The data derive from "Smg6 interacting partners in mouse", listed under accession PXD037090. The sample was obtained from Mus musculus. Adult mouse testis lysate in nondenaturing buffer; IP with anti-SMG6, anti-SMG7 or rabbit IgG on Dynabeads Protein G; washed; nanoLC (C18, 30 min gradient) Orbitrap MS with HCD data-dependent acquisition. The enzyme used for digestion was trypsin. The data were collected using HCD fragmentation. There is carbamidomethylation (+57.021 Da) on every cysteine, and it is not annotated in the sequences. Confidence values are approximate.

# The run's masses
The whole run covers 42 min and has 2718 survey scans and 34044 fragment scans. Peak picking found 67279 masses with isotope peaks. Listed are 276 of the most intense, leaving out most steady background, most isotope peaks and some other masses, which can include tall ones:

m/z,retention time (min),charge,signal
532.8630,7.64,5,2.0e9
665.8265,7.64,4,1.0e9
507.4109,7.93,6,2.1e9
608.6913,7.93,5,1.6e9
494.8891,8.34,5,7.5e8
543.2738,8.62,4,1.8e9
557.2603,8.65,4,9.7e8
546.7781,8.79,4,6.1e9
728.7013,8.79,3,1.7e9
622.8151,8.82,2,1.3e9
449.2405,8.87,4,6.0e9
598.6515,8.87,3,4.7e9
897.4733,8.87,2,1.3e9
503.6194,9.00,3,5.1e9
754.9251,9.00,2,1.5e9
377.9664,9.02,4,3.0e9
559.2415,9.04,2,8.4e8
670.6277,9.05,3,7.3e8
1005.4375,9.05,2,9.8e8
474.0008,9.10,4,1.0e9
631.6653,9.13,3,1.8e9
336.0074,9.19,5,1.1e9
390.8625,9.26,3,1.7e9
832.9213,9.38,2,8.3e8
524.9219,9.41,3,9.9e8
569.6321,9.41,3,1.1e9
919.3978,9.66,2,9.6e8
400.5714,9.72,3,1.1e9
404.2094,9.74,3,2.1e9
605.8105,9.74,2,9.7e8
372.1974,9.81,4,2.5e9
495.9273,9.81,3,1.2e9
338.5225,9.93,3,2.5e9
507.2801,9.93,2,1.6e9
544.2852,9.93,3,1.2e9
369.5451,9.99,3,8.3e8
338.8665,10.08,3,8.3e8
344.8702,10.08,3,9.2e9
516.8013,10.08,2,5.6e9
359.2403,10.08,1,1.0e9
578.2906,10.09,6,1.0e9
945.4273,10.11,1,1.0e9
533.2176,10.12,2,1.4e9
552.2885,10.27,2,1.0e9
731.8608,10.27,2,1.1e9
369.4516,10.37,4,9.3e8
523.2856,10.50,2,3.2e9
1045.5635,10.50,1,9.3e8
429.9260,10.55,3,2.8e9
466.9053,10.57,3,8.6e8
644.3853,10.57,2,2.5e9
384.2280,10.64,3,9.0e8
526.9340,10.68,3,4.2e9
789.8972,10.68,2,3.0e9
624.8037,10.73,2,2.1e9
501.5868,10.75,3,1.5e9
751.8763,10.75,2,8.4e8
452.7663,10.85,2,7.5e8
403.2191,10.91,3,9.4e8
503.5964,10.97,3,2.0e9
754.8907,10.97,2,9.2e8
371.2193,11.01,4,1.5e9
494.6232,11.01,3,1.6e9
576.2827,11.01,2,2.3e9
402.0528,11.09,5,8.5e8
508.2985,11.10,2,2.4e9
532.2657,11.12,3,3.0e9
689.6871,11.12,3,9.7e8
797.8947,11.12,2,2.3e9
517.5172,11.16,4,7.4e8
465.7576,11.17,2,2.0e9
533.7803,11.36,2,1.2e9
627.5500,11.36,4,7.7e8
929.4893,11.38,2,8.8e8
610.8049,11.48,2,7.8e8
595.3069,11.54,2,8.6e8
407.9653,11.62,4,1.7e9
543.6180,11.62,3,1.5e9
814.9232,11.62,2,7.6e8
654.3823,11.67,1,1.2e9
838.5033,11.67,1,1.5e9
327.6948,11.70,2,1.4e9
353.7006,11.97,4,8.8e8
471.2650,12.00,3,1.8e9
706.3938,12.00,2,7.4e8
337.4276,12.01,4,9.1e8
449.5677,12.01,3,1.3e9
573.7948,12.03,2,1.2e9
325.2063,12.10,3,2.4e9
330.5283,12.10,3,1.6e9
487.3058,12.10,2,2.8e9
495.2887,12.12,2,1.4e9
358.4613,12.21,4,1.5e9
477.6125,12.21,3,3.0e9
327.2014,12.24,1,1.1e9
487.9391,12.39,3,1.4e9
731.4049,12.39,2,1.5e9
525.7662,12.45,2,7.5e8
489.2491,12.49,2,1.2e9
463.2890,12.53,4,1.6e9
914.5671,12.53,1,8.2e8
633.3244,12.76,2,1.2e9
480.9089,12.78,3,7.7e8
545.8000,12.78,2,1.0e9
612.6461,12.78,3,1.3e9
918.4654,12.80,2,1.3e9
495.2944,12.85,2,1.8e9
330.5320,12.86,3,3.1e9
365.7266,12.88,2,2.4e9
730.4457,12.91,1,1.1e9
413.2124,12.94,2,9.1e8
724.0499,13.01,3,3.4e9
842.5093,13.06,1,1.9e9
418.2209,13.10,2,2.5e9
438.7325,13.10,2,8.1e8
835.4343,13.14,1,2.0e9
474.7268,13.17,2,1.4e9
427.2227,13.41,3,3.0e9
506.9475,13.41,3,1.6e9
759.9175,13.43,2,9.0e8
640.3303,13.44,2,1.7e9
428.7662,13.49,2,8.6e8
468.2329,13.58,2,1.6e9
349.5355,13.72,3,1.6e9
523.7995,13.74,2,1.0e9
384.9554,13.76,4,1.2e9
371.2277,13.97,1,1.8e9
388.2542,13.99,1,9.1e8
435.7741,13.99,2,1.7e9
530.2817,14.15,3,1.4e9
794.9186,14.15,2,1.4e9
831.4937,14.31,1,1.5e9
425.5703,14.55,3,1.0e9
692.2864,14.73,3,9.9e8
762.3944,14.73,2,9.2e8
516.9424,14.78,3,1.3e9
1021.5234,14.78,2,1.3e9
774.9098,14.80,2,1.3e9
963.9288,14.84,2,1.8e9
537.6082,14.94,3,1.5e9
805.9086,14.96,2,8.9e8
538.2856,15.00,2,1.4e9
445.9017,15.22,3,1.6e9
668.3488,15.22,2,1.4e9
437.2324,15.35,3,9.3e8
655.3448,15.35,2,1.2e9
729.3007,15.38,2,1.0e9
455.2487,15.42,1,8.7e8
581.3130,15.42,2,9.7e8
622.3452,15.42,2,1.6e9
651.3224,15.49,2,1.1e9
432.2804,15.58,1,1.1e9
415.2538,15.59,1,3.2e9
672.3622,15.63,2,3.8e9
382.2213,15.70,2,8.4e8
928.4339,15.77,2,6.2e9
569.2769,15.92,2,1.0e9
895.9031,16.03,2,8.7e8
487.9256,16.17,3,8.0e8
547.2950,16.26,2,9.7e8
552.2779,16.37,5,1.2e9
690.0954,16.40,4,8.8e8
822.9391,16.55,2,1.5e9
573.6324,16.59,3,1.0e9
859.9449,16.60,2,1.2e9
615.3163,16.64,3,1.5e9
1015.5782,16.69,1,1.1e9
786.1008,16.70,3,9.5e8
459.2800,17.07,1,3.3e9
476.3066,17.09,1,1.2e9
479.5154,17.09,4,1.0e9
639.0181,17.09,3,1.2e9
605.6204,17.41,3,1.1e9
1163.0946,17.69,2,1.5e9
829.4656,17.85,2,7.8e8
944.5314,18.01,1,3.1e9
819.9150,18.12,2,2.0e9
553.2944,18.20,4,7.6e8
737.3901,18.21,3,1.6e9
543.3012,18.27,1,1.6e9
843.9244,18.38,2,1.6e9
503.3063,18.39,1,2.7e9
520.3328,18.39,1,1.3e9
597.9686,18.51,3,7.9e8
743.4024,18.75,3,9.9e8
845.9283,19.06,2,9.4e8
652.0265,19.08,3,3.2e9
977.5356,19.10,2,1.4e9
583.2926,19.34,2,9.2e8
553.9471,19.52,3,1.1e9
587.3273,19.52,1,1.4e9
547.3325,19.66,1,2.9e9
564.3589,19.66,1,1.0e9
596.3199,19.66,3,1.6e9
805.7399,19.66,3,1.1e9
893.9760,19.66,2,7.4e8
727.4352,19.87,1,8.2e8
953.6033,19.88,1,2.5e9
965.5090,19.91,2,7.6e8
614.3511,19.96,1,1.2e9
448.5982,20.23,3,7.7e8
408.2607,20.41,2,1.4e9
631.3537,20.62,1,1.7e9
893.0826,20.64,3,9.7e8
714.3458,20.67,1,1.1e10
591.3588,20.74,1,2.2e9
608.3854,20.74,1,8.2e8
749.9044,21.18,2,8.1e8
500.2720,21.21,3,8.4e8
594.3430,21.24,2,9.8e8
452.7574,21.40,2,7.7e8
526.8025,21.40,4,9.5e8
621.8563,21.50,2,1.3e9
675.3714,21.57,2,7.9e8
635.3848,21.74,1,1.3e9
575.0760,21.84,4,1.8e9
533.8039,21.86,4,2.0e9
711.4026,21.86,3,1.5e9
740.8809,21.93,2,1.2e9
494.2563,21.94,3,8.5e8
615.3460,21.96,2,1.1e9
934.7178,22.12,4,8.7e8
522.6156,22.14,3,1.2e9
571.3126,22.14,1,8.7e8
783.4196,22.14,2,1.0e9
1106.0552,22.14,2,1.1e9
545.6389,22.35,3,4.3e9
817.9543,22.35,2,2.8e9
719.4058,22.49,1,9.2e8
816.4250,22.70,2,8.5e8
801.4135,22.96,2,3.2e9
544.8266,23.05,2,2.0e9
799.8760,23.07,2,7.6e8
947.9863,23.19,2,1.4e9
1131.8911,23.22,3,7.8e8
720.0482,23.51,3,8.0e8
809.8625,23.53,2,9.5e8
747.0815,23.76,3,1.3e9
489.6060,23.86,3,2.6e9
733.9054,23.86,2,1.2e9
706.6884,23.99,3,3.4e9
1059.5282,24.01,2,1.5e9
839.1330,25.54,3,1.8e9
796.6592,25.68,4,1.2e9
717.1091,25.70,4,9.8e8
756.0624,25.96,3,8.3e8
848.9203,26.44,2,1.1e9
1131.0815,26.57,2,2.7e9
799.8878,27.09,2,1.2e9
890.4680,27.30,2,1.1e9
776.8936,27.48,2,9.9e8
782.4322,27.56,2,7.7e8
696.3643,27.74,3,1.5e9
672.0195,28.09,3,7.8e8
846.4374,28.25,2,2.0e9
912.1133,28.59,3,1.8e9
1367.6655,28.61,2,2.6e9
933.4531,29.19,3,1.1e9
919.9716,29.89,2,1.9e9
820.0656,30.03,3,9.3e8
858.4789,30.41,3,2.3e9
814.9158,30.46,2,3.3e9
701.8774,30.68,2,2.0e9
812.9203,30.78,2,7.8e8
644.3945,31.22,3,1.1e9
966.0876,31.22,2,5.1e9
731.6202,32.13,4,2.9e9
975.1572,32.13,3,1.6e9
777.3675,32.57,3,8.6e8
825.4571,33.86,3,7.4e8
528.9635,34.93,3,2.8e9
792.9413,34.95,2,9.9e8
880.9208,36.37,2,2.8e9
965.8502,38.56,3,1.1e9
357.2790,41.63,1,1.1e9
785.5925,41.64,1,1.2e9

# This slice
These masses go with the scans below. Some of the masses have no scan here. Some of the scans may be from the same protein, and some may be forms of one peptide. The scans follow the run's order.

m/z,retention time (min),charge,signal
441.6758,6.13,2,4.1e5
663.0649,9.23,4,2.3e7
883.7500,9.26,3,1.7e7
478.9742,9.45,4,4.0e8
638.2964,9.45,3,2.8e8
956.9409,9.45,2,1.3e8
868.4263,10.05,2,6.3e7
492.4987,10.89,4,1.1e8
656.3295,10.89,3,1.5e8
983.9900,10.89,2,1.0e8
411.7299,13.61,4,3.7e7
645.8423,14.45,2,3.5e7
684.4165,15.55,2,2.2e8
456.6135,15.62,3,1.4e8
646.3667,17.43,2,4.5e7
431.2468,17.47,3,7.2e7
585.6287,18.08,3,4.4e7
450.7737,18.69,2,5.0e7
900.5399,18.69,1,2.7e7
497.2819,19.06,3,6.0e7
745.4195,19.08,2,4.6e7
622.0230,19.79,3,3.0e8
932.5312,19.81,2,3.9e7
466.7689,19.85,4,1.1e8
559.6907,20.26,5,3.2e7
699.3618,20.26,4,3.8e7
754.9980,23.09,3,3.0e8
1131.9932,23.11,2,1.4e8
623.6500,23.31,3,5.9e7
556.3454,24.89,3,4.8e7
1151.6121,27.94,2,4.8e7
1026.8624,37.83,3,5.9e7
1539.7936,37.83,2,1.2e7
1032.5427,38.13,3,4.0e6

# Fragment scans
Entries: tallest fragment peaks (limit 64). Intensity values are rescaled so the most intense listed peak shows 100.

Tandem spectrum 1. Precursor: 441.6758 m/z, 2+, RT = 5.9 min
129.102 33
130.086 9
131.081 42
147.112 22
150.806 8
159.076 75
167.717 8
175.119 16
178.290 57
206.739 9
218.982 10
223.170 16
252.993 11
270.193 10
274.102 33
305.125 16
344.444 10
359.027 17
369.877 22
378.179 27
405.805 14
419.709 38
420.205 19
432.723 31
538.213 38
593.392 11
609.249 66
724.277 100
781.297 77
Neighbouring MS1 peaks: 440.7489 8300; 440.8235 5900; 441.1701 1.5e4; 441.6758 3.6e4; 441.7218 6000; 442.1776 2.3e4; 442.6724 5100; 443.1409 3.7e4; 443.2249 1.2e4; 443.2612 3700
Peptide candidates: {"TGDACCAK": 0.99}
Protein: Tudor domain-containing protein 1 (Tdrd1, Q99MV1)
Annotation: y1 147.112 | y3 378.179 | y4 538.213 | y5 609.249 | y5²⁺ 305.125 | y6 724.277 | y7 781.297 | b2 159.076 | b3 274.102 | y1-H2O 129.102 | y1-NH3 130.086 | a2 131.081

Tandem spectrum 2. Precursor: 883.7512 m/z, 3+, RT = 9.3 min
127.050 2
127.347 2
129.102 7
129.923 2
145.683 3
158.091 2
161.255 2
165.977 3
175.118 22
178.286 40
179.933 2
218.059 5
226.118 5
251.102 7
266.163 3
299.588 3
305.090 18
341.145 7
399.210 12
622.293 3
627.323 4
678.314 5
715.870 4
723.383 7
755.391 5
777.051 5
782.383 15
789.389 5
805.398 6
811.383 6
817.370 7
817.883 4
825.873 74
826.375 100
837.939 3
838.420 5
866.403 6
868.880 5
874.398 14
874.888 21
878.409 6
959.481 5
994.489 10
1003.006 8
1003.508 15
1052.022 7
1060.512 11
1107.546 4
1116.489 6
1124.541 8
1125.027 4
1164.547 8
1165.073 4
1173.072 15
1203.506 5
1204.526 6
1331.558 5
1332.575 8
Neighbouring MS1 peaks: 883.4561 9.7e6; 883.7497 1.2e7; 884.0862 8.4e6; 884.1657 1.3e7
Peptide candidates: {"CGSPQDSLMSRPANQHKQIDSHR": 0.99}
Protein: Tudor domain-containing protein 1 (Tdrd1, Q99MV1)
Annotation: y1 175.118 | y3 399.210 | y5 627.323 | y6 755.391 | y12²⁺ 715.870 | y16²⁺ 959.481 | y17²⁺ 1003.006 | y18²⁺ 1060.512 | y19²⁺ 1124.541 | y20²⁺ 1173.072 | y20³⁺ 782.383 | b2 218.059 | b3 305.090 | y1-NH3 158.091 | y8-NH3 1003.508 | y17-NH3²⁺ 994.489 | y18-NH3²⁺ 1052.022 | y20-NH3²⁺ 1164.547 | b16-H2O²⁺ 874.888 | int PQD 341.145

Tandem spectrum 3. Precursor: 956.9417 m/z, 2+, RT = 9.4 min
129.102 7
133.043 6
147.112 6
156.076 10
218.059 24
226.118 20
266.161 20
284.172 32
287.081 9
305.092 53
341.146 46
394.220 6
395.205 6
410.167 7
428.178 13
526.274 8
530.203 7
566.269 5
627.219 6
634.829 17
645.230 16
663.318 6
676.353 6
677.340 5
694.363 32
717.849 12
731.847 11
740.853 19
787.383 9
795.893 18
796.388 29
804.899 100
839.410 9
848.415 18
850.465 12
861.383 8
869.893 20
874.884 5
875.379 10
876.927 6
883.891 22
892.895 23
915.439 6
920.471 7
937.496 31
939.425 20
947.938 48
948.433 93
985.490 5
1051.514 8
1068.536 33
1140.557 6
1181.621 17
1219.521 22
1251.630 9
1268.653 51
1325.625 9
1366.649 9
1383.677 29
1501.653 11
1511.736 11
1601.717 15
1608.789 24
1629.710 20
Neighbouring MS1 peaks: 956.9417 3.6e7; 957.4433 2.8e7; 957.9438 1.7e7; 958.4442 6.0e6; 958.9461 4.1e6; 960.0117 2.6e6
Relative to scan 2, this peptide measures about 736.36 Da lighter. Recurring here: scan 2's b2 and b3. Shifted by that mass, divided by the ion's charge: scan 2's y17²⁺ to 634.829 (y11²⁺ here), y20²⁺ to 804.899 (y14²⁺ here).
Peptide candidates: {"CGSPQDSLMSRPANQHK": 0.99}
Protein: Tudor domain-containing protein 1 (Tdrd1, Q99MV1)
Annotation: y1 147.112 | y2 284.172 | y4 526.274 | y6 694.363 | y7 850.465 | y8 937.496 | y9 1068.536 | y10 1181.621 | y11 1268.653 | y11²⁺ 634.829 | y12 1383.677 | y13 1511.736 | y14 1608.789 | y14²⁺ 804.899 | y15²⁺ 848.415 | y16²⁺ 876.927 | b2 218.059 | b3 305.092 | b5 530.203 | b6 645.230 | b11 1219.521 | b14 1501.653 | b15 1629.710 | b16²⁺ 883.891 | y1-H2O 129.102 | y2-H2O 266.161 | y3-H2O 394.220 | y3-NH3 395.205 | y6-NH3 677.340 | y8-NH3 920.471 | y9-NH3 1051.514 | y11-NH3 1251.630 | y12-NH3 1366.649 | y14-H2O²⁺ 795.893 | y14-NH3²⁺ 796.388 | y15-H2O²⁺ 839.410 | b3-H2O 287.081 | b6-H2O 627.219 | b16-H2O²⁺ 874.884 | b16-NH3²⁺ 875.379 | a1 133.043 | a15 1601.717 | parent-H2O²⁺ 947.938 | parent-NH3²⁺ 948.433 | int PQ 226.118 | int PQD 341.146 | int SPQD 428.178

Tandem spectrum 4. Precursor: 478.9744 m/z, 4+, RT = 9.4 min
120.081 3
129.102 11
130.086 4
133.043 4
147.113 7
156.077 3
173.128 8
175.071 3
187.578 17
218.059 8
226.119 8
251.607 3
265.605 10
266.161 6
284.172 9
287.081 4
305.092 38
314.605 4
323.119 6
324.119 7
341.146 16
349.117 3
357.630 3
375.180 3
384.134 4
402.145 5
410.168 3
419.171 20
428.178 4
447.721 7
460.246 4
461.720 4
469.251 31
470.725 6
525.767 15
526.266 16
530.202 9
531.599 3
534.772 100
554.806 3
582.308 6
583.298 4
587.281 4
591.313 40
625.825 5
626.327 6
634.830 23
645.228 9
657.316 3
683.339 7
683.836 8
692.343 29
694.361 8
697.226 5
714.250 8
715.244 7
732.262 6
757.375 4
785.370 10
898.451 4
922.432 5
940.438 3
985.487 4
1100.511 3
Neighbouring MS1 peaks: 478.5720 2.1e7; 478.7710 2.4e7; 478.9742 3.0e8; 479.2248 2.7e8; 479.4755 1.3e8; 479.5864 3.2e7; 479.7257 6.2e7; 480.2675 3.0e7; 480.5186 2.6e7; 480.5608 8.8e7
Same neutral mass as scan 3, at another charge and at about the same time. Shared peaks include scan 3's b2, b3, b5, b6, y1, y2, y6 and y11²⁺.
Peptide candidates: {"CGSPQDSLMSRPANQHK": 0.99}
Protein: Tudor domain-containing protein 1 (Tdrd1, Q99MV1)
Annotation: y1 147.113 | y2 284.172 | y6 694.361 | y8²⁺ 469.251 | y9²⁺ 534.772 | y10²⁺ 591.313 | y11²⁺ 634.830 | y12²⁺ 692.343 | b2 218.059 | b3 305.092 | b4 402.145 | b5 530.202 | b6 645.228 | b7 732.262 | y1-H2O 129.102 | y1-NH3 130.086 | y2-H2O 266.161 | y8-H2O²⁺ 460.246 | y9-H2O²⁺ 525.767 | y10-H2O²⁺ 582.308 | y11-H2O²⁺ 625.825 | y12-H2O²⁺ 683.339 | y12-NH3²⁺ 683.836 | b3-H2O 287.081 | b4-H2O 384.134 | b7-H2O 714.250 | a1 133.043 | int PQ 226.119 | int PQD 341.146 | int MSR 375.180 | int SPQD 428.178 | y9-H2O²⁺+i 526.266 | y11-H2O²⁺+i 626.327

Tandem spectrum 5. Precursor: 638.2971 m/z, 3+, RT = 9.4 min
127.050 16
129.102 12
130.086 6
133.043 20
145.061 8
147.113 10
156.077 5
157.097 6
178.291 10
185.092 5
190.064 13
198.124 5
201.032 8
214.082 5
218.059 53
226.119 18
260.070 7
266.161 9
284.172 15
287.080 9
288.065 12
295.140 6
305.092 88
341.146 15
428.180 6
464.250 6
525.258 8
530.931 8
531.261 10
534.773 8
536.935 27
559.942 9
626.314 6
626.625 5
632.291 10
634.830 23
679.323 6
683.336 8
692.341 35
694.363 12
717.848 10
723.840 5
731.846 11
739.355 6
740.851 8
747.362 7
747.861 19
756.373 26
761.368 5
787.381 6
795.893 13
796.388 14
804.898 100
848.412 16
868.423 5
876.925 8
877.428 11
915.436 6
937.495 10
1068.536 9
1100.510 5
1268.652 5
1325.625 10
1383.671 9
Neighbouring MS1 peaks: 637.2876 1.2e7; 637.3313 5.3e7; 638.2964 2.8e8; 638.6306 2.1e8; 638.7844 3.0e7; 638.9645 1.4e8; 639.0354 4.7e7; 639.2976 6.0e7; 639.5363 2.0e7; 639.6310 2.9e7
The same neutral mass as scan 3, in a different charge state and at about the same time. Recurring here: that scan's y8, y9, y11, y11²⁺, y12, y14²⁺, y15²⁺ and y16²⁺.
Peptide candidates: {"CGSPQDSLMSRPANQHK": 0.99}
Protein: Tudor domain-containing protein 1 (Tdrd1, Q99MV1)
Annotation: y1 147.113 | y2 284.172 | y6 694.363 | y8 937.495 | y9 1068.536 | y9²⁺ 534.773 | y11 1268.652 | y11²⁺ 634.830 | y12 1383.671 | y12²⁺ 692.341 | y13²⁺ 756.373 | y14²⁺ 804.898 | y14³⁺ 536.935 | y15²⁺ 848.412 | y16²⁺ 876.925 | b2 218.059 | b3 305.092 | y1-H2O 129.102 | y1-NH3 130.086 | y2-H2O 266.161 | y11-NH3²⁺ 626.314 | y12-H2O²⁺ 683.336 | y13-H2O²⁺ 747.362 | y13-NH3²⁺ 747.861 | y14-H2O²⁺ 795.893 | y14-NH3²⁺ 796.388 | b3-H2O 287.080 | a1 133.043 | a2 190.064 | parent-H2O³⁺ 632.291 | int GS-H2O 127.050 | int GS 145.061 | int SP-CO 157.097 | int SP 185.092 | int PQ-CO 198.124 | int PQ 226.119 | int PQD 341.146 | int SPQD 428.180 | y16²⁺+i 877.428

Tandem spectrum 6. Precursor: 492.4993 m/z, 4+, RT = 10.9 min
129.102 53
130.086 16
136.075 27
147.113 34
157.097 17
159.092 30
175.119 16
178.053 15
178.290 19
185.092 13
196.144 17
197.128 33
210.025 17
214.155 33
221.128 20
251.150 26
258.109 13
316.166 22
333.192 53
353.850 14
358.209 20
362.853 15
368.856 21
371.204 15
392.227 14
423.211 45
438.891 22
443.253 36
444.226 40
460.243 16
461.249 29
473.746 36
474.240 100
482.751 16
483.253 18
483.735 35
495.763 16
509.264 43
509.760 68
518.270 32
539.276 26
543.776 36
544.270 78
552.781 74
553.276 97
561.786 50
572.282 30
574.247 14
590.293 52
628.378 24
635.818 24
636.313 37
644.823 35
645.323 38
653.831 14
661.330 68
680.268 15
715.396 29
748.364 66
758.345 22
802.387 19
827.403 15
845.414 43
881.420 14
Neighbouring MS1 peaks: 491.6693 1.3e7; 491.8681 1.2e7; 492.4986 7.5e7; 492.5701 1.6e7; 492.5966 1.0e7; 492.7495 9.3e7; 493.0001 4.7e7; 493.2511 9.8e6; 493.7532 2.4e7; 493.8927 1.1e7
Peptide candidates: {"QIDSHRVQASPSAEQWK": 0.99}
Protein: Tudor domain-containing protein 1 (Tdrd1, Q99MV1)
Annotation: y1 147.113 | y2 333.192 | y3 461.249 | y4 590.293 | y5 661.330 | y6 748.364 | y7 845.414 | y7²⁺ 423.211 | b8²⁺ 482.751 | b9²⁺ 518.270 | b10²⁺ 561.786 | b12²⁺ 653.831 | y1-H2O 129.102 | y1-NH3 130.086 | y2-NH3 316.166 | y3-NH3 444.226 | y4-H2O 572.282 | y7-H2O 827.403 | b8-H2O²⁺ 473.746 | b8-NH3²⁺ 474.240 | b9-H2O²⁺ 509.264 | b9-NH3²⁺ 509.760 | b10-H2O²⁺ 552.781 | b10-NH3²⁺ 553.276 | b12-H2O²⁺ 644.823 | a2 214.155 | int SP-CO 157.097 | int SP 185.092 | int EQ 258.109 | immonium W 159.092 | b8²⁺+i 483.253 | b12-H2O²⁺+i 645.323

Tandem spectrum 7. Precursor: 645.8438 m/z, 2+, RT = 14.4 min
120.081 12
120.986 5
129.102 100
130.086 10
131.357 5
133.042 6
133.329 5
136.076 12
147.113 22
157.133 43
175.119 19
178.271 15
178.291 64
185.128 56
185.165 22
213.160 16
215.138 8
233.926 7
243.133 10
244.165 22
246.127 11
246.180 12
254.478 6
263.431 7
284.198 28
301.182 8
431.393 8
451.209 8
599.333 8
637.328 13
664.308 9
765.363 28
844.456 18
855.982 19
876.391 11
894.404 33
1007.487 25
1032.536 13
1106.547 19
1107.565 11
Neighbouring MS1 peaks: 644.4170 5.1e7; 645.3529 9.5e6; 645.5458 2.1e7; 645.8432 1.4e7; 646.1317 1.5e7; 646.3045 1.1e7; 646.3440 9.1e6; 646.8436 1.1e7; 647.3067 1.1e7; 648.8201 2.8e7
Peptide candidates: {"AIVLETSESDVK": 0.99}
Protein: Tudor domain-containing protein 1 (Tdrd1, Q99MV1)
Annotation: y1 147.113 | y2 246.180 | y6 664.308 | y7 765.363 | y8 894.404 | y9 1007.487 | y10 1106.547 | b2 185.128 | b3 284.198 | y1-H2O 129.102 | y1-NH3 130.086 | y8-H2O 876.391 | a2 157.133 | parent-NH3²⁺ 637.328 | int IV-CO 185.165 | int IV 213.160 | int LE-CO 215.138 | int LE 243.133

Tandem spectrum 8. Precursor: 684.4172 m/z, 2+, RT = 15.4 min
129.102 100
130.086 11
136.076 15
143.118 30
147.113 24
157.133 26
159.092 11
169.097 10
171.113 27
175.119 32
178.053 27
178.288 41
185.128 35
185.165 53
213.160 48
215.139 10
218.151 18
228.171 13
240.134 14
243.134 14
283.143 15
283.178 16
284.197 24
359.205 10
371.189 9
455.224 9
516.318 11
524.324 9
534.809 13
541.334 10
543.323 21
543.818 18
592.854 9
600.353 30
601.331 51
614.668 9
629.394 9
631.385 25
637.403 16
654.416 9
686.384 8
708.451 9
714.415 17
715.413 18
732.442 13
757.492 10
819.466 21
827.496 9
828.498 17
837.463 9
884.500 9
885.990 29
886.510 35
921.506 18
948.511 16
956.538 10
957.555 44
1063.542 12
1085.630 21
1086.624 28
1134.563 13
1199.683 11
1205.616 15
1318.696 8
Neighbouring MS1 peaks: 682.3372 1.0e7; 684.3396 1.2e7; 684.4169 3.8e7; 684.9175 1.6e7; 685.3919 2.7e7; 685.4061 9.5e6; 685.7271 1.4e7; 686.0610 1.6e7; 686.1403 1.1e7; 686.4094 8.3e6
Peptide candidates: {"ALVKEILPSGNVK": 0.99}
Protein: Tudor domain-containing protein 1 (Tdrd1, Q99MV1)
Annotation: y1 147.113 | y6 601.331 | y7 714.415 | y8 827.496 | y9 956.538 | b2 185.128 | b3 284.197 | b5 541.334 | b6 654.416 | y1-H2O 129.102 | y1-NH3 130.086 | y2-H2O 228.171 | a2 157.133

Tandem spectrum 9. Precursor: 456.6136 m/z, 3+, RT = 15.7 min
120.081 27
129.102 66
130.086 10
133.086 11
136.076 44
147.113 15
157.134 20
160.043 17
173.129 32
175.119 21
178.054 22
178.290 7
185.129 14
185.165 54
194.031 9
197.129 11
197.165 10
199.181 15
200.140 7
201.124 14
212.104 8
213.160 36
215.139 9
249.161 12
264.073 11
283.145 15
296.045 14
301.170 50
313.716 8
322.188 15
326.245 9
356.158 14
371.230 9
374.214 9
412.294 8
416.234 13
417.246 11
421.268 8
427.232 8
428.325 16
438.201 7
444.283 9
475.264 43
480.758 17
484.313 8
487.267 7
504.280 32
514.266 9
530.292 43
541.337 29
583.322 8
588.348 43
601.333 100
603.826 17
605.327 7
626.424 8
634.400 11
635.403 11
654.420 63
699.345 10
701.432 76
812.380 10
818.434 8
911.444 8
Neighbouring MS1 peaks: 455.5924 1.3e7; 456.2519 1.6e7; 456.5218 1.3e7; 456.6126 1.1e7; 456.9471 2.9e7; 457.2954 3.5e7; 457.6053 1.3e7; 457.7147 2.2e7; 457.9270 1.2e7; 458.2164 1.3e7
Same neutral mass as scan 8, at another charge and at about the same time. Shared peaks include scan 8's b2, b5, b6, y1 and y6.
Peptide candidates: {"ALVKEILPSGNVK": 0.99}
Protein: Tudor domain-containing protein 1 (Tdrd1, Q99MV1)
Annotation: y1 147.113 | y4 417.246 | y5 504.280 | y6 601.333 | y6²⁺ 301.170 | b2 185.129 | b4 412.294 | b5 541.337 | b6 654.420 | y1-H2O 129.102 | y1-NH3 130.086 | y6-H2O 583.322 | a2 157.134 | a6 626.424 | int PSGN 356.158 | int KEI 371.230 | int KEIL 484.313

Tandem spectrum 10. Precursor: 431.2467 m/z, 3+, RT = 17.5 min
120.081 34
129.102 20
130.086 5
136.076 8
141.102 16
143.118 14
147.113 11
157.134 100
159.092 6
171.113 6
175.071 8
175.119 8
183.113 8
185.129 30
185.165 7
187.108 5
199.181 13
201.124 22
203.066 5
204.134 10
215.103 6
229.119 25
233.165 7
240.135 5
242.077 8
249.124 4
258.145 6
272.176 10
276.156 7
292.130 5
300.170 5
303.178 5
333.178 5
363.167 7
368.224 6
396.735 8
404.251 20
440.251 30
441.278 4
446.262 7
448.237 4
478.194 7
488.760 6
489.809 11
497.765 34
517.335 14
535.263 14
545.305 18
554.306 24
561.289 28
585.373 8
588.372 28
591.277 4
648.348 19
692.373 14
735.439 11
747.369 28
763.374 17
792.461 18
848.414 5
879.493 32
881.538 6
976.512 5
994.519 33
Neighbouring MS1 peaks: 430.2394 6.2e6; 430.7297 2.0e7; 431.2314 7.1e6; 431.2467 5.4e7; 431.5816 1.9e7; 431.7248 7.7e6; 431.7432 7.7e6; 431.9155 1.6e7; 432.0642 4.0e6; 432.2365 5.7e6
Peptide candidates: {"ALIDSGFAIKEK": 0.99}
Protein: Tudor domain-containing protein 1 (Tdrd1, Q99MV1)
Annotation: y1 147.113 | y2 276.156 | y3 404.251 | y4 517.335 | y5 588.372 | y6 735.439 | y6²⁺ 368.224 | y7 792.461 | y7²⁺ 396.735 | y8 879.493 | y8²⁺ 440.251 | y9 994.519 | y9²⁺ 497.765 | y10²⁺ 554.306 | b2 185.129 | y1-H2O 129.102 | y1-NH3 130.086 | y2-H2O 258.145 | y9-H2O 976.512 | y9-H2O²⁺ 488.760 | y10-H2O²⁺ 545.305 | a2 157.134 | int DS-CO 175.071 | int ID-CO 201.124 | int DS 203.066 | int ID 229.119 | int SGF 292.130 | int SGFA 363.167 | immonium F 120.081

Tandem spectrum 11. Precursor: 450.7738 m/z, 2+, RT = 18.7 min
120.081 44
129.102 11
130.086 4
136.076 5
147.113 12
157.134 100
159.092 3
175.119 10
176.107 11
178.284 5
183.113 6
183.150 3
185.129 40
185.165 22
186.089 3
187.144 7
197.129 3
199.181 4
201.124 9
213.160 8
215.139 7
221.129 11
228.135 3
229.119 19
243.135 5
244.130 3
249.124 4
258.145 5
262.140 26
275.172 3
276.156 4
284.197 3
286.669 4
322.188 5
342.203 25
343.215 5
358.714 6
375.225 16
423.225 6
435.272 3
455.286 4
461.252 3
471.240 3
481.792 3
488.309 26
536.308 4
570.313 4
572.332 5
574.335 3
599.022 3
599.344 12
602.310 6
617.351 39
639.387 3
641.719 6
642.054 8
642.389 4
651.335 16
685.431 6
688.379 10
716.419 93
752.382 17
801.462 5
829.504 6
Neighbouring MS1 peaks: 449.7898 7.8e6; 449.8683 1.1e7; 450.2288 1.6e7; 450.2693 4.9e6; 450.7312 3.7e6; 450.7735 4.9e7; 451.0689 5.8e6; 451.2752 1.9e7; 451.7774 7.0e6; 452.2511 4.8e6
Peptide candidates: {"ALVELIDK": 0.99}
Protein: Tudor domain-containing protein 1 (Tdrd1, Q99MV1)
Annotation: y1 147.113 | y2 262.140 | y3 375.225 | y4 488.309 | y5 617.351 | y6 716.419 | y6²⁺ 358.714 | y7 829.504 | b2 185.129 | b3 284.197 | y1-H2O 129.102 | y1-NH3 130.086 | y2-H2O 244.130 | y5-H2O 599.344 | a2 157.134 | int LV-CO 185.165 | int VE-CO 201.124 | int LV 213.160 | int EL-CO 215.139 | int VE 229.119 | int EL 243.135 | int LVE 342.203 | int LVEL 455.286

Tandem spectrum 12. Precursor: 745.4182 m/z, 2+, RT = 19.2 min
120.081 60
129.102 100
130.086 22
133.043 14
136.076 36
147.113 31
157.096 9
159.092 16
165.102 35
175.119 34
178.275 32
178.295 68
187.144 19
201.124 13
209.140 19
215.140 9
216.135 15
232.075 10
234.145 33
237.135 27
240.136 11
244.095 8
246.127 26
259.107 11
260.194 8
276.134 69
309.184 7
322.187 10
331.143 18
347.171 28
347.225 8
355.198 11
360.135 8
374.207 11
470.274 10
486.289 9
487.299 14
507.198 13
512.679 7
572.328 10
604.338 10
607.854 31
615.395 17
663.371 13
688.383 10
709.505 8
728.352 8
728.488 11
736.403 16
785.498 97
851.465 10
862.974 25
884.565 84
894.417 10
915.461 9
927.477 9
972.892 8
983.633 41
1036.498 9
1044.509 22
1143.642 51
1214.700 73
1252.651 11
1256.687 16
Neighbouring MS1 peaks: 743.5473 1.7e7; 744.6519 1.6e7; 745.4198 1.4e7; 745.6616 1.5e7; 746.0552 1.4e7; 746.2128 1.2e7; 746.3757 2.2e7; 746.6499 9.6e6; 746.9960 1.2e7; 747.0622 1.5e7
Peptide candidates: {"FQACVVGLKLQAR": 0.99}
Protein: Tudor domain-containing protein 1 (Tdrd1, Q99MV1)
Annotation: y1 175.119 | y4 487.299 | y5 615.395 | y7 785.498 | y8 884.565 | y9 983.633 | y11 1214.700 | y11²⁺ 607.854 | b2 276.134 | b3 347.171 | b4 507.198 | y4-NH3 470.274 | y12-NH3²⁺ 663.371 | b2-NH3 259.107 | int VG-CO 129.102 | int VG 157.096 | int AC 232.075 | int ACV 331.143 | int QAC 360.135 | immonium F 120.081 | immonium C(cam) 133.043

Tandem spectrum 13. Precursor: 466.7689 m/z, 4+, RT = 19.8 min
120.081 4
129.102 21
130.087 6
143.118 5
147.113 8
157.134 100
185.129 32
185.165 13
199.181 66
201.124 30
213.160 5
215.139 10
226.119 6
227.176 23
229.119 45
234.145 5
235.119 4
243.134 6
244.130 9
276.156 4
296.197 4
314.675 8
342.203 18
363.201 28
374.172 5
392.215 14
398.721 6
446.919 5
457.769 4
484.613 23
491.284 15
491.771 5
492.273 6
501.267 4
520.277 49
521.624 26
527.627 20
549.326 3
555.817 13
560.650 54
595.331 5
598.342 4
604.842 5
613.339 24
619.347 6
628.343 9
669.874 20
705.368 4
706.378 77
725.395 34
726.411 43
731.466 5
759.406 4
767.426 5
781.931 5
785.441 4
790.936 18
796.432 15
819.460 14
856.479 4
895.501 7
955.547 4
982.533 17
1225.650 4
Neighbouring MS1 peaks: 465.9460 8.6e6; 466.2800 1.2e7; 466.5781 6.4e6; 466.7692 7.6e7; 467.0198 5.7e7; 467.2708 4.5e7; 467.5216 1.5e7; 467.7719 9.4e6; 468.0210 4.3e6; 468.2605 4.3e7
Against scan 11, the neutral mass is about 963.51 Da heavier. The peaks in common include that scan's b2 and y1. Shifted by that mass: that scan's y2 to 1225.650 (y12 here).
Peptide candidates: {"ALVELIDKSVAPHVSASK": 0.99}
Protein: Tudor domain-containing protein 1 (Tdrd1, Q99MV1)
Annotation: y1 147.113 | y2 234.145 | y4 392.215 | y5 491.284 | y6 628.343 | y6²⁺ 314.675 | y7 725.395 | y7²⁺ 363.201 | y8 796.432 | y8²⁺ 398.721 | y9 895.501 | y10 982.533 | y10²⁺ 491.771 | y11²⁺ 555.817 | y12 1225.650 | y13²⁺ 669.874 | y13³⁺ 446.919 | y14²⁺ 726.411 | y14³⁺ 484.613 | y15²⁺ 790.936 | y15³⁺ 527.627 | y16³⁺ 560.650 | y17³⁺ 598.342 | b2 185.129 | y1-H2O 129.102 | y1-NH3 130.087 | y15-H2O²⁺ 781.931 | a2 157.134 | int LV-CO 185.165 | int LI-CO 199.181 | int VE-CO 201.124 | int LV 213.160 | int EL-CO 215.139 | int LI 227.176 | int VE 229.119 | int PH 235.119 | int EL 243.134 | int DK 244.130 | int LVE 342.203

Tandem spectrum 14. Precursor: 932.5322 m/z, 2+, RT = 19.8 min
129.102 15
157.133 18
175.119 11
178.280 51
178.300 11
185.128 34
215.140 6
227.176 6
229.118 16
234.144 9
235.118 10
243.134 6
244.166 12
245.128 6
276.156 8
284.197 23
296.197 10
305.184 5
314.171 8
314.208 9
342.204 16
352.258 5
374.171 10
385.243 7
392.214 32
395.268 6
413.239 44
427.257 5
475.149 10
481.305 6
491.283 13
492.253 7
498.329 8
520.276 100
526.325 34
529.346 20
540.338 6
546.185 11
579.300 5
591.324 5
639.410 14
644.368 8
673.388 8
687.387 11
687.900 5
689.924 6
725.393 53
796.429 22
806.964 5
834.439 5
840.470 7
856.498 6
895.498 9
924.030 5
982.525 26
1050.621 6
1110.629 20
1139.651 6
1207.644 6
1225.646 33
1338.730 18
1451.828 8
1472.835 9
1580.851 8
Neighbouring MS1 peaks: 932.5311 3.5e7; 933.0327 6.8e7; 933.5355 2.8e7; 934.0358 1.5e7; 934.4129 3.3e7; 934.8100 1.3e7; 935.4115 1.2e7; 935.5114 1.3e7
The same neutral mass as scan 13, at another charge and at about the same time. The peaks in common include that scan's y2, y4, y5, y7, y8, y9, y10 and y12.
Peptide candidates: {"ALVELIDKSVAPHVSASK": 0.99}
Protein: Tudor domain-containing protein 1 (Tdrd1, Q99MV1)
Annotation: y2 234.144 | y3 305.184 | y4 392.214 | y5 491.283 | y7 725.393 | y8 796.429 | y9 895.498 | y10 982.525 | y11 1110.629 | y12 1225.646 | y13 1338.730 | y14 1451.828 | y15 1580.851 | y16²⁺ 840.470 | b2 185.128 | b3 284.197 | b4 413.239 | b5 526.325 | b6 639.410 | b11 1139.651 | b13²⁺ 687.387 | b14 1472.835 | y1-H2O 129.102 | y12-H2O 1207.644 | b10-H2O 1050.621 | b16-H2O²⁺ 806.964 | a2 157.133 | a4 385.243 | a5 498.329 | parent-NH3²⁺ 924.030 | int EL-CO 215.140 | int LI 227.176 | int VE 229.118 | int PH 235.118 | int EL 243.134 | int LVE 342.204 | int PHVSA 492.253

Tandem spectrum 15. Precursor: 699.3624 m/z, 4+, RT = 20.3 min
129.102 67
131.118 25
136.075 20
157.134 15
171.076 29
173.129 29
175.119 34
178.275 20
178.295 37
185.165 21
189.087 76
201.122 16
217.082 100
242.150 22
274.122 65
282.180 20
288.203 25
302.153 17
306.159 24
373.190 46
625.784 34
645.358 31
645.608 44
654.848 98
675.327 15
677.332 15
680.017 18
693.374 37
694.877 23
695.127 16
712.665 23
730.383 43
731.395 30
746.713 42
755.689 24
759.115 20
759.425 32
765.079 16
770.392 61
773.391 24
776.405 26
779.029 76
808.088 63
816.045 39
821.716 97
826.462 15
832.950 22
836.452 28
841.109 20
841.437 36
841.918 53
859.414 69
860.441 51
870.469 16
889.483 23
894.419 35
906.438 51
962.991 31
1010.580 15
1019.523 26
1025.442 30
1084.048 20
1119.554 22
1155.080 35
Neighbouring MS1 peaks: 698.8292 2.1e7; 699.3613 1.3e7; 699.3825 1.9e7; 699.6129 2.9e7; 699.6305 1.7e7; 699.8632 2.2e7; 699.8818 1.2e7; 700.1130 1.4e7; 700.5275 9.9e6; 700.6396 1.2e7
Peptide candidates: {"LCVLAAELLEHCNAQKGQPAYRPR": 0.99}
Protein: Tudor domain-containing protein 1 (Tdrd1, Q99MV1)
Annotation: y1 175.119 | y6 759.425 | y12²⁺ 693.374 | y13²⁺ 773.391 | y14²⁺ 841.918 | y15²⁺ 906.438 | y17²⁺ 1019.523 | y17³⁺ 680.017 | y18²⁺ 1084.048 | y19²⁺ 1119.554 | y19³⁺ 746.713 | y20²⁺ 1155.080 | y20³⁺ 770.392 | y21³⁺ 808.088 | y22³⁺ 841.109 | b2 274.122 | b3 373.190 | b8 870.469 | immonium Y 136.075 | y22³⁺+i 841.437

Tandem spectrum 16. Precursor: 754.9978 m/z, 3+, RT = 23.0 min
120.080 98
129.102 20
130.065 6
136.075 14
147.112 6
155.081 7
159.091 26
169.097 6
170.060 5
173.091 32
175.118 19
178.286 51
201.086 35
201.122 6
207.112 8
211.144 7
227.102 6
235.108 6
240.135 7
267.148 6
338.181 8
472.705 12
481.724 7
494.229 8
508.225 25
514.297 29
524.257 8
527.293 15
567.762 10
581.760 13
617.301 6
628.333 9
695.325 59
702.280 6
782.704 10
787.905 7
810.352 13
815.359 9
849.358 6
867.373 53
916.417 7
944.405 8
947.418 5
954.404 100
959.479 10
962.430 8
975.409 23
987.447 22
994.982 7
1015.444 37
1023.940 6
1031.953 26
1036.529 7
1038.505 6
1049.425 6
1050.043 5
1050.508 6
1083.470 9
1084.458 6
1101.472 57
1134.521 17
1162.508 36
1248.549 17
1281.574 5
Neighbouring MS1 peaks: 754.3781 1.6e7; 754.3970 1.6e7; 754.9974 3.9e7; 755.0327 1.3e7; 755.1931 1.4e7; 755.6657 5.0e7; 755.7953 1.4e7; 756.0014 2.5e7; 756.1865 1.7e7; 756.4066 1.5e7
Peptide candidates: {"AEIGRPCCAFFSGDGNWYR": 0.99}
Protein: Tudor domain-containing protein 1 (Tdrd1, Q99MV1)
Annotation: y1 175.118 | y2 338.181 | y3 524.257 | y5 695.325 | y6 810.352 | y7 867.373 | y8 954.404 | y9 1101.472 | y10 1248.549 | y16²⁺ 975.409 | y17²⁺ 1031.953 | b2 201.086 | b5 527.293 | b8 944.405 | b8²⁺ 472.705 | b9 1015.444 | b9²⁺ 508.225 | b10 1162.508 | b10²⁺ 581.760 | y7-H2O 849.358 | y9-H2O 1083.470 | a2 173.091 | a9 987.447 | a10 1134.521 | int FS-CO 207.112 | int FS 235.108 | immonium F 120.080 | immonium Y 136.075 | immonium W 159.091

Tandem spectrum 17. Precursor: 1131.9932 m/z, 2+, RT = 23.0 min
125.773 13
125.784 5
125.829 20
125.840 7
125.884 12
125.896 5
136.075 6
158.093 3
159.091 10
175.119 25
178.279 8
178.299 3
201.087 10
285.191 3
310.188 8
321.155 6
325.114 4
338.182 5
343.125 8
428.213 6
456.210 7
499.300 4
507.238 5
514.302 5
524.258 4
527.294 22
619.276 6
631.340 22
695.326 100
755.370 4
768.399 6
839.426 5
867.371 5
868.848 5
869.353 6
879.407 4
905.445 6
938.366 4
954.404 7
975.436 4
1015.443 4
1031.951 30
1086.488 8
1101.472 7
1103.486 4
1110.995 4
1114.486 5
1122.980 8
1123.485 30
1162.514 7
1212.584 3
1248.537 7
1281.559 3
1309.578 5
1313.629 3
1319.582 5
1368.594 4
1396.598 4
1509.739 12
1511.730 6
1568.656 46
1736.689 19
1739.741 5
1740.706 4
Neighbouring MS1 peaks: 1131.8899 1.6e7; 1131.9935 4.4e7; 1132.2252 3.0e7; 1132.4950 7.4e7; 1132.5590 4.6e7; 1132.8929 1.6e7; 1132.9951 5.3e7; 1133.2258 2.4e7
The same neutral mass as scan 16, at another charge and at about the same time. Shared peaks include that scan's y2, y3, y5, y7, y8, y9, y10 and y17²⁺.
Peptide candidates: {"AEIGRPCCAFFSGDGNWYR": 0.99}
Protein: Tudor domain-containing protein 1 (Tdrd1, Q99MV1)
Annotation: y1 175.119 | y2 338.182 | y3 524.258 | y5 695.326 | y7 867.371 | y8 954.404 | y9 1101.472 | y10 1248.537 | y11 1319.582 | y14 1736.689 | y14²⁺ 868.848 | y17²⁺ 1031.951 | b2 201.087 | b5 527.294 | b9 1015.443 | b10 1162.514 | b11 1309.578 | b12 1396.598 | b14 1568.656 | b16 1739.741 | y1-NH3 158.093 | y2-NH3 321.155 | y3-NH3 507.238 | a5 499.300 | parent-H2O²⁺ 1122.980 | parent-NH3²⁺ 1123.485 | immonium Y 136.075 | immonium W 159.091 | y14²⁺+i 869.353
Apparently also in the isolation window: QSSGLYSLSSVVSVTSSSQPVTCNVAHPATNTK, 3+, precursor 1131.89. Ions: y6 631.340 | y7 768.399 | y11 1212.584 | y12 1313.629 | y14 1509.739

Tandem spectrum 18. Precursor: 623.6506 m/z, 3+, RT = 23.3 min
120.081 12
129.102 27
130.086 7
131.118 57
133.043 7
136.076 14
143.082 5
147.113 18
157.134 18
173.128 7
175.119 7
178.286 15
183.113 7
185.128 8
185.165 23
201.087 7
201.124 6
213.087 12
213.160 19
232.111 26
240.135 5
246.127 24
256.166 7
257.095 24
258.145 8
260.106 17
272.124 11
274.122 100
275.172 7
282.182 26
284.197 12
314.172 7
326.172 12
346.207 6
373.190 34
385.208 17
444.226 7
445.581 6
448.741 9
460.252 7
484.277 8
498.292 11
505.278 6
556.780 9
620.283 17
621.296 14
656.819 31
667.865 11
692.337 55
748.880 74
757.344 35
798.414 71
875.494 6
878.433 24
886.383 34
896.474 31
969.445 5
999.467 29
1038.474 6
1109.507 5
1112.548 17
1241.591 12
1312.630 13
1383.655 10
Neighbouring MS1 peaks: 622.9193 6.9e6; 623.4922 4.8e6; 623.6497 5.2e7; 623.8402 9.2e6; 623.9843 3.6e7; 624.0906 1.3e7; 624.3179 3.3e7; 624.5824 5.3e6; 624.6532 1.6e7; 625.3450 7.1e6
Against scan 15, the neutral mass is about 925.49 Da lighter. Shared peaks include scan 15's b2 and b3. Moved by the same mass, divided by the ion's charge: scan 15's y17²⁺ to 556.780 (y9²⁺ here), y18²⁺ to 621.296 (y10²⁺ here), y19²⁺ to 656.819 (y11²⁺ here), y20²⁺ to 692.337 (y12²⁺ here).
Peptide candidates: {"LCVLAAELLEHCNAQK": 0.99}
Protein: Tudor domain-containing protein 1 (Tdrd1, Q99MV1)
Annotation: y1 147.113 | y2 275.172 | y3 346.207 | y4 460.252 | y5 620.283 | y6 757.344 | y7 886.383 | y8 999.467 | y9 1112.548 | y9²⁺ 556.780 | y10 1241.591 | y10²⁺ 621.296 | y11 1312.630 | y11²⁺ 656.819 | y12 1383.655 | y12²⁺ 692.337 | y13²⁺ 748.880 | y14²⁺ 798.414 | y15²⁺ 878.433 | b2 274.122 | b3 373.190 | y1-H2O 129.102 | y1-NH3 130.086 | y2-NH3 258.145 | a2 246.127 | int AA 143.082 | int LA-CO 157.134 | int LA 185.128 | int VL-CO 185.165 | int AE 201.087 | int VL 213.160 | int CV-CO 232.111 | int LAA 256.166 | int CV 260.106 | int AAE 272.124 | int VLA 284.197 | int AEL 314.172 | int LAAE 385.208 | int CVLA 444.226 | immonium C(cam) 133.043

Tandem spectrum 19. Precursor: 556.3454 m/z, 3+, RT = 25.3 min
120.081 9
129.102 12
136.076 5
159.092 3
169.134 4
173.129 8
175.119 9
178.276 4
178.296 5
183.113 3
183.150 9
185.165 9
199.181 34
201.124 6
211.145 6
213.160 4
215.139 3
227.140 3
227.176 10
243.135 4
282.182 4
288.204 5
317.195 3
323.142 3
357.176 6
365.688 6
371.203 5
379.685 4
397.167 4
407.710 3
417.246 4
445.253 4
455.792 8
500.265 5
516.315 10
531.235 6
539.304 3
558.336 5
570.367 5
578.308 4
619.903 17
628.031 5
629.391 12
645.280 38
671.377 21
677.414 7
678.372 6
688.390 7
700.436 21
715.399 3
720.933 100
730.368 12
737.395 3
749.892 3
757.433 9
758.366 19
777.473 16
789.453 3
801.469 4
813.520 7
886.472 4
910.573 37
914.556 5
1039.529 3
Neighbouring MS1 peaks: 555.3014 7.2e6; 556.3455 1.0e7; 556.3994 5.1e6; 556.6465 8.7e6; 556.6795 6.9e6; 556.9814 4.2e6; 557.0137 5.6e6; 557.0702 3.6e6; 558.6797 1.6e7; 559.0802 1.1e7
Peptide candidates: {"IISDVLIREQLVLR": 0.99}
Protein: Tudor domain-containing protein 1 (Tdrd1, Q99MV1)
Annotation: y1 175.119 | y2 288.204 | y9²⁺ 570.367 | y10²⁺ 619.903 | y11²⁺ 677.414 | y12²⁺ 720.933 | y13²⁺ 777.473 | b2 227.176 | b8 910.573 | b8²⁺ 455.792 | a2 199.181 | int IS-CO 173.129 | int IS-H2O 183.113 | int VL-CO 185.165 | int IS 201.124 | int VL 213.160
Apparently also in the isolation window: RDVCNIPLAIVELR, 3+, precursor 556.65. Ions: b3 371.203 | y3 417.246 | y4 516.315 | b4 531.235 | b5 645.280 | y6 700.436 | b6 758.366 | y7 813.520

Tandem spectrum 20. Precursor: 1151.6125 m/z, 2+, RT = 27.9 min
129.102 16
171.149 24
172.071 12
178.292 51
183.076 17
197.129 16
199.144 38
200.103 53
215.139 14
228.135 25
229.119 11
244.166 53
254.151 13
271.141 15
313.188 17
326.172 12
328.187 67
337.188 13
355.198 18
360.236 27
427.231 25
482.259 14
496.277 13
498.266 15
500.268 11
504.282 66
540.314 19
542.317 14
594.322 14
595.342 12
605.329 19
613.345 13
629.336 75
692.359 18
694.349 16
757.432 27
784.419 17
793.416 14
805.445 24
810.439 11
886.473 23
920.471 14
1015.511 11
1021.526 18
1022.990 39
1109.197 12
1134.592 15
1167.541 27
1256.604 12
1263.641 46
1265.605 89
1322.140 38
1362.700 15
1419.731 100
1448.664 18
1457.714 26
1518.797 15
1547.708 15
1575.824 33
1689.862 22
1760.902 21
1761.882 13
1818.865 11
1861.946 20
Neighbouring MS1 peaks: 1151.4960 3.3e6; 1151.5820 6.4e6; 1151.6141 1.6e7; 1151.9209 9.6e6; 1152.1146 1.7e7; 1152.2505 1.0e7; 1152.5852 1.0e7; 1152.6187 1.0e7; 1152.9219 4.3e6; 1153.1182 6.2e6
Peptide candidates: {"VVEITANGVGVELTDLSTPYPK": 0.99}
Protein: Tudor domain-containing protein 1 (Tdrd1, Q99MV1)
Annotation: y2 244.166 | y4 504.282 | y5 605.329 | y6 692.359 | y7 805.445 | y8 920.471 | y9 1021.526 | y10 1134.592 | y11 1263.641 | y12 1362.700 | y13 1419.731 | y14 1518.797 | y15 1575.824 | y16 1689.862 | y17 1760.902 | y18 1861.946 | b2 199.144 | b3 328.187 | b5 542.317 | b8 784.419 | y1-H2O 129.102 | b6-H2O 595.342 | a2 171.149 | int NG 172.071 | int IT-H2O 197.129 | int IT 215.139 | int VE 229.119 | int NGV 271.141 | int GVGV 313.188

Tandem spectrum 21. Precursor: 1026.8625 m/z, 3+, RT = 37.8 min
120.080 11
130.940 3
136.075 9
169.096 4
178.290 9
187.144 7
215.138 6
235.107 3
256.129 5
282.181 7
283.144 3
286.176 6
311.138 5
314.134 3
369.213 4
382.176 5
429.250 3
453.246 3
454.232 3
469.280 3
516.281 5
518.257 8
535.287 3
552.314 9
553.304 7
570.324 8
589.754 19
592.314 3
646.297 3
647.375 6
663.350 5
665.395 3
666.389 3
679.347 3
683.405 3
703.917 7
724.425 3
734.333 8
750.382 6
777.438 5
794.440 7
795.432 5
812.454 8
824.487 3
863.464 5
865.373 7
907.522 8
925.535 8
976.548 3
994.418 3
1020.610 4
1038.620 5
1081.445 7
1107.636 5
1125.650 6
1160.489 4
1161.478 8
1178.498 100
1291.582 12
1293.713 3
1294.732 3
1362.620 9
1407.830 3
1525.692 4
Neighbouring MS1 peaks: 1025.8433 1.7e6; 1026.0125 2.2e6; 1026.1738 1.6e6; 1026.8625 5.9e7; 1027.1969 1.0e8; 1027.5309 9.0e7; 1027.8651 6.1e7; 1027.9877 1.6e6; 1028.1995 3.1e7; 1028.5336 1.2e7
Peptide candidates: {"TIAANVLEIISPALFYAIPSEMSENQEK": 0.99}
Protein: Tudor domain-containing protein 1 (Tdrd1, Q99MV1)
Annotation: y4 518.257 | y6 734.333 | y7 865.373 | y8 994.418 | y9 1081.445 | y10 1178.498 | y10²⁺ 589.754 | y11 1291.582 | y11²⁺ 646.297 | y12 1362.620 | y13 1525.692 | b2 215.138 | b3 286.176 | b6 570.324 | b7 683.405 | b8 812.454 | b9 925.535 | b10 1038.620 | b11 1125.650 | y10-H2O 1160.489 | y10-NH3 1161.478 | b5-H2O 453.246 | b5-NH3 454.232 | b6-H2O 552.314 | b7-H2O 665.395 | b8-H2O 794.440 | b9-H2O 907.522 | b10-H2O 1020.610 | b11-H2O 1107.636 | a2 187.144 | int PA 169.096 | int YA 235.107 | int SPA 256.129 | int PAL 282.181 | int FY-CO 283.144 | int FY 311.138 | int PSE 314.134 | int ISPA 369.213 | int FYA 382.176 | int PALF 429.250 | int PALFY 592.314 | int PALFYA 663.350 | immonium F 120.080 | immonium Y 136.075

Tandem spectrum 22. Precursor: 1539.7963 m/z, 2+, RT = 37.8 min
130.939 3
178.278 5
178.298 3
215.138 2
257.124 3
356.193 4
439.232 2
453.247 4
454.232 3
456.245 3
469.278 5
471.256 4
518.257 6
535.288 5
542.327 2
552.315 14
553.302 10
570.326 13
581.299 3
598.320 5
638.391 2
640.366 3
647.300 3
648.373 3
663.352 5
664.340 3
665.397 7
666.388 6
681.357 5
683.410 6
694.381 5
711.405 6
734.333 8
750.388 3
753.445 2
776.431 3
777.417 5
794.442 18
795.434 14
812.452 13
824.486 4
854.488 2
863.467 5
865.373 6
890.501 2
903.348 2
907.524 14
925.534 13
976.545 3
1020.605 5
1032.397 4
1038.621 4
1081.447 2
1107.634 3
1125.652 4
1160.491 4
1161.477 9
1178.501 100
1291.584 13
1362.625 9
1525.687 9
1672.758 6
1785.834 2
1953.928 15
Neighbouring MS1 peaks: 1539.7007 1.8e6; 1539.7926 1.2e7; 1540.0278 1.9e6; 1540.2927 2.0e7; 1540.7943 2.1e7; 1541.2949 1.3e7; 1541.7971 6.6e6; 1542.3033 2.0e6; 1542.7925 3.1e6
The same neutral mass as scan 21, in a different charge state and at about the same time. Shared peaks include scan 21's y4, y6, y7, y9, y10, y11, y12 and y13.
Peptide candidates: {"TIAANVLEIISPALFYAIPSEMSENQEK": 0.99}
Protein: Tudor domain-containing protein 1 (Tdrd1, Q99MV1)
Annotation: y4 518.257 | y5 647.300 | y6 734.333 | y7 865.373 | y9 1081.447 | y10 1178.501 | y11 1291.584 | y12 1362.625 | y13 1525.687 | y14 1672.758 | y15 1785.834 | y17 1953.928 | b2 215.138 | b5 471.256 | b6 570.326 | b7 683.410 | b8 812.452 | b9 925.534 | b10 1038.621 | b11 1125.652 | y10-H2O 1160.491 | y10-NH3 1161.477 | b5-H2O 453.247 | b5-NH3 454.232 | b6-H2O 552.315 | b6-NH3 553.302 | b7-H2O 665.397 | b7-NH3 666.388 | b8-H2O 794.442 | b9-H2O 907.524 | b10-H2O 1020.605 | b11-H2O 1107.634 | a6 542.327 | int AAN 257.124 | int AANV 356.193 | int NVLE 456.245 | int PALFYA 663.352

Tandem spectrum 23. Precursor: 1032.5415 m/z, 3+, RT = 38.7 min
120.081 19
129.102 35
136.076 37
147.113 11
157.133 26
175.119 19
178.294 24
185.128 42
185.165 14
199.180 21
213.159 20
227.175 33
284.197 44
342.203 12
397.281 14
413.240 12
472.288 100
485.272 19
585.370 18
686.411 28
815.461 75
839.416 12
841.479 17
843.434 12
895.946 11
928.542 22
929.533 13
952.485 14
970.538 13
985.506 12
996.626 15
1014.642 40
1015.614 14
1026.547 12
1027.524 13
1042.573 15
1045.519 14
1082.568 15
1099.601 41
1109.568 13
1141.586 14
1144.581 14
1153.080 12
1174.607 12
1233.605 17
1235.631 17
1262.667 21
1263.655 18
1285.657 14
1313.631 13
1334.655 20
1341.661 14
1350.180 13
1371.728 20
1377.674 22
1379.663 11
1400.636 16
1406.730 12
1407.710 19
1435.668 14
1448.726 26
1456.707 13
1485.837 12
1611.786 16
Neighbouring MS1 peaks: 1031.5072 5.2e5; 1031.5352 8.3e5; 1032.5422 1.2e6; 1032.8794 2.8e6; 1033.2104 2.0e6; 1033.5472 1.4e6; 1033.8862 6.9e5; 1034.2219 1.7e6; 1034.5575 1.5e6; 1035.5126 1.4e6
Peptide candidates: {"AIVLETSESDVKVLYADYGNIETLPLSR": 0.99}
Protein: Tudor domain-containing protein 1 (Tdrd1, Q99MV1)
Annotation: y1 175.119 | y4 472.288 | y5 585.370 | y6 686.411 | y7 815.461 | y8 928.542 | y9 1042.573 | y10 1099.601 | y11 1262.667 | y12 1377.674 | y13 1448.726 | y14 1611.786 | y23²⁺ 1285.657 | y24²⁺ 1350.180 | y25²⁺ 1406.730 | b2 185.128 | b3 284.197 | b4 397.281 | b8 843.434 | b10 1045.519 | b11 1144.581 | b13 1371.728 | b19²⁺ 1027.524 | y10-NH3 1082.568 | y24-NH3²⁺ 1341.661 | a2 157.133 | parent-H2O³⁺ 1026.547 | int IV-CO 185.165 | int IV 213.159 | int VLE 342.203 | immonium Y 136.076

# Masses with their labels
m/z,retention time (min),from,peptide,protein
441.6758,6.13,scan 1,TGDACCAK,Tdrd1
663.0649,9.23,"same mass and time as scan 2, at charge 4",CGSPQDSLMSRPANQHKQIDSHR,Tdrd1
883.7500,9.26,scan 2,CGSPQDSLMSRPANQHKQIDSHR,Tdrd1
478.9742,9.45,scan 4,CGSPQDSLMSRPANQHK,Tdrd1
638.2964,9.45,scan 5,CGSPQDSLMSRPANQHK,Tdrd1
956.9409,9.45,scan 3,CGSPQDSLMSRPANQHK,Tdrd1
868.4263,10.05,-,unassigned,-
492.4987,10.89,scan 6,QIDSHRVQASPSAEQWK,Tdrd1
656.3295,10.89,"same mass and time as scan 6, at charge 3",QIDSHRVQASPSAEQWK,Tdrd1
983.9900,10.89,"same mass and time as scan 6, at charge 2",QIDSHRVQASPSAEQWK,Tdrd1
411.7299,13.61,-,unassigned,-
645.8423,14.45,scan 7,AIVLETSESDVK,Tdrd1
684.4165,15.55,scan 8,ALVKEILPSGNVK,Tdrd1
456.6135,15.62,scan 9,ALVKEILPSGNVK,Tdrd1
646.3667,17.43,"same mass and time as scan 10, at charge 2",ALIDSGFAIKEK,Tdrd1
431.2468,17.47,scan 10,ALIDSGFAIKEK,Tdrd1
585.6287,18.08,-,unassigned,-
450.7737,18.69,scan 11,ALVELIDK,Tdrd1
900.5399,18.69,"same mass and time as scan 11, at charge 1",ALVELIDK,Tdrd1
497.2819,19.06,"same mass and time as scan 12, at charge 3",FQACVVGLKLQAR,Tdrd1
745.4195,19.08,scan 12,FQACVVGLKLQAR,Tdrd1
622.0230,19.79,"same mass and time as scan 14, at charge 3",ALVELIDKSVAPHVSASK,Tdrd1
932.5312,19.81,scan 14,ALVELIDKSVAPHVSASK,Tdrd1
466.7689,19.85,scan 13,ALVELIDKSVAPHVSASK,Tdrd1
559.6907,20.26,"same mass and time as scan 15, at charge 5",LCVLAAELLEHCNAQKGQPAYRPR,Tdrd1
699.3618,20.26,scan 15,LCVLAAELLEHCNAQKGQPAYRPR,Tdrd1
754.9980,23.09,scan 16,AEIGRPCCAFFSGDGNWYR,Tdrd1
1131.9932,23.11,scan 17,AEIGRPCCAFFSGDGNWYR,Tdrd1
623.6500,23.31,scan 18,LCVLAAELLEHCNAQK,Tdrd1
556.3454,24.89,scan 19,IISDVLIREQLVLR,Tdrd1
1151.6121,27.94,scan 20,VVEITANGVGVELTDLSTPYPK,Tdrd1
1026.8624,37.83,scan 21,TIAANVLEIISPALFYAIPSEMSENQEK,Tdrd1
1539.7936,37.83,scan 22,TIAANVLEIISPALFYAIPSEMSENQEK,Tdrd1
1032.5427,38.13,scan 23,AIVLETSESDVKVLYADYGNIETLPLSR,Tdrd1

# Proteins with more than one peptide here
- Scans 1, 2, 3, 4, 5, 6, 7, 8, 9, 10, 11, 12, 13, 14, 15, 16, 17, 18, 19, 20, 21, 22 and 23: 17 peptides of Tudor domain-containing protein 1 (Tdrd1, Q99MV1). These scans cover residues 643-672, 757-788, 842-924, 933-992 and 1002-1029 of its 1172 residues.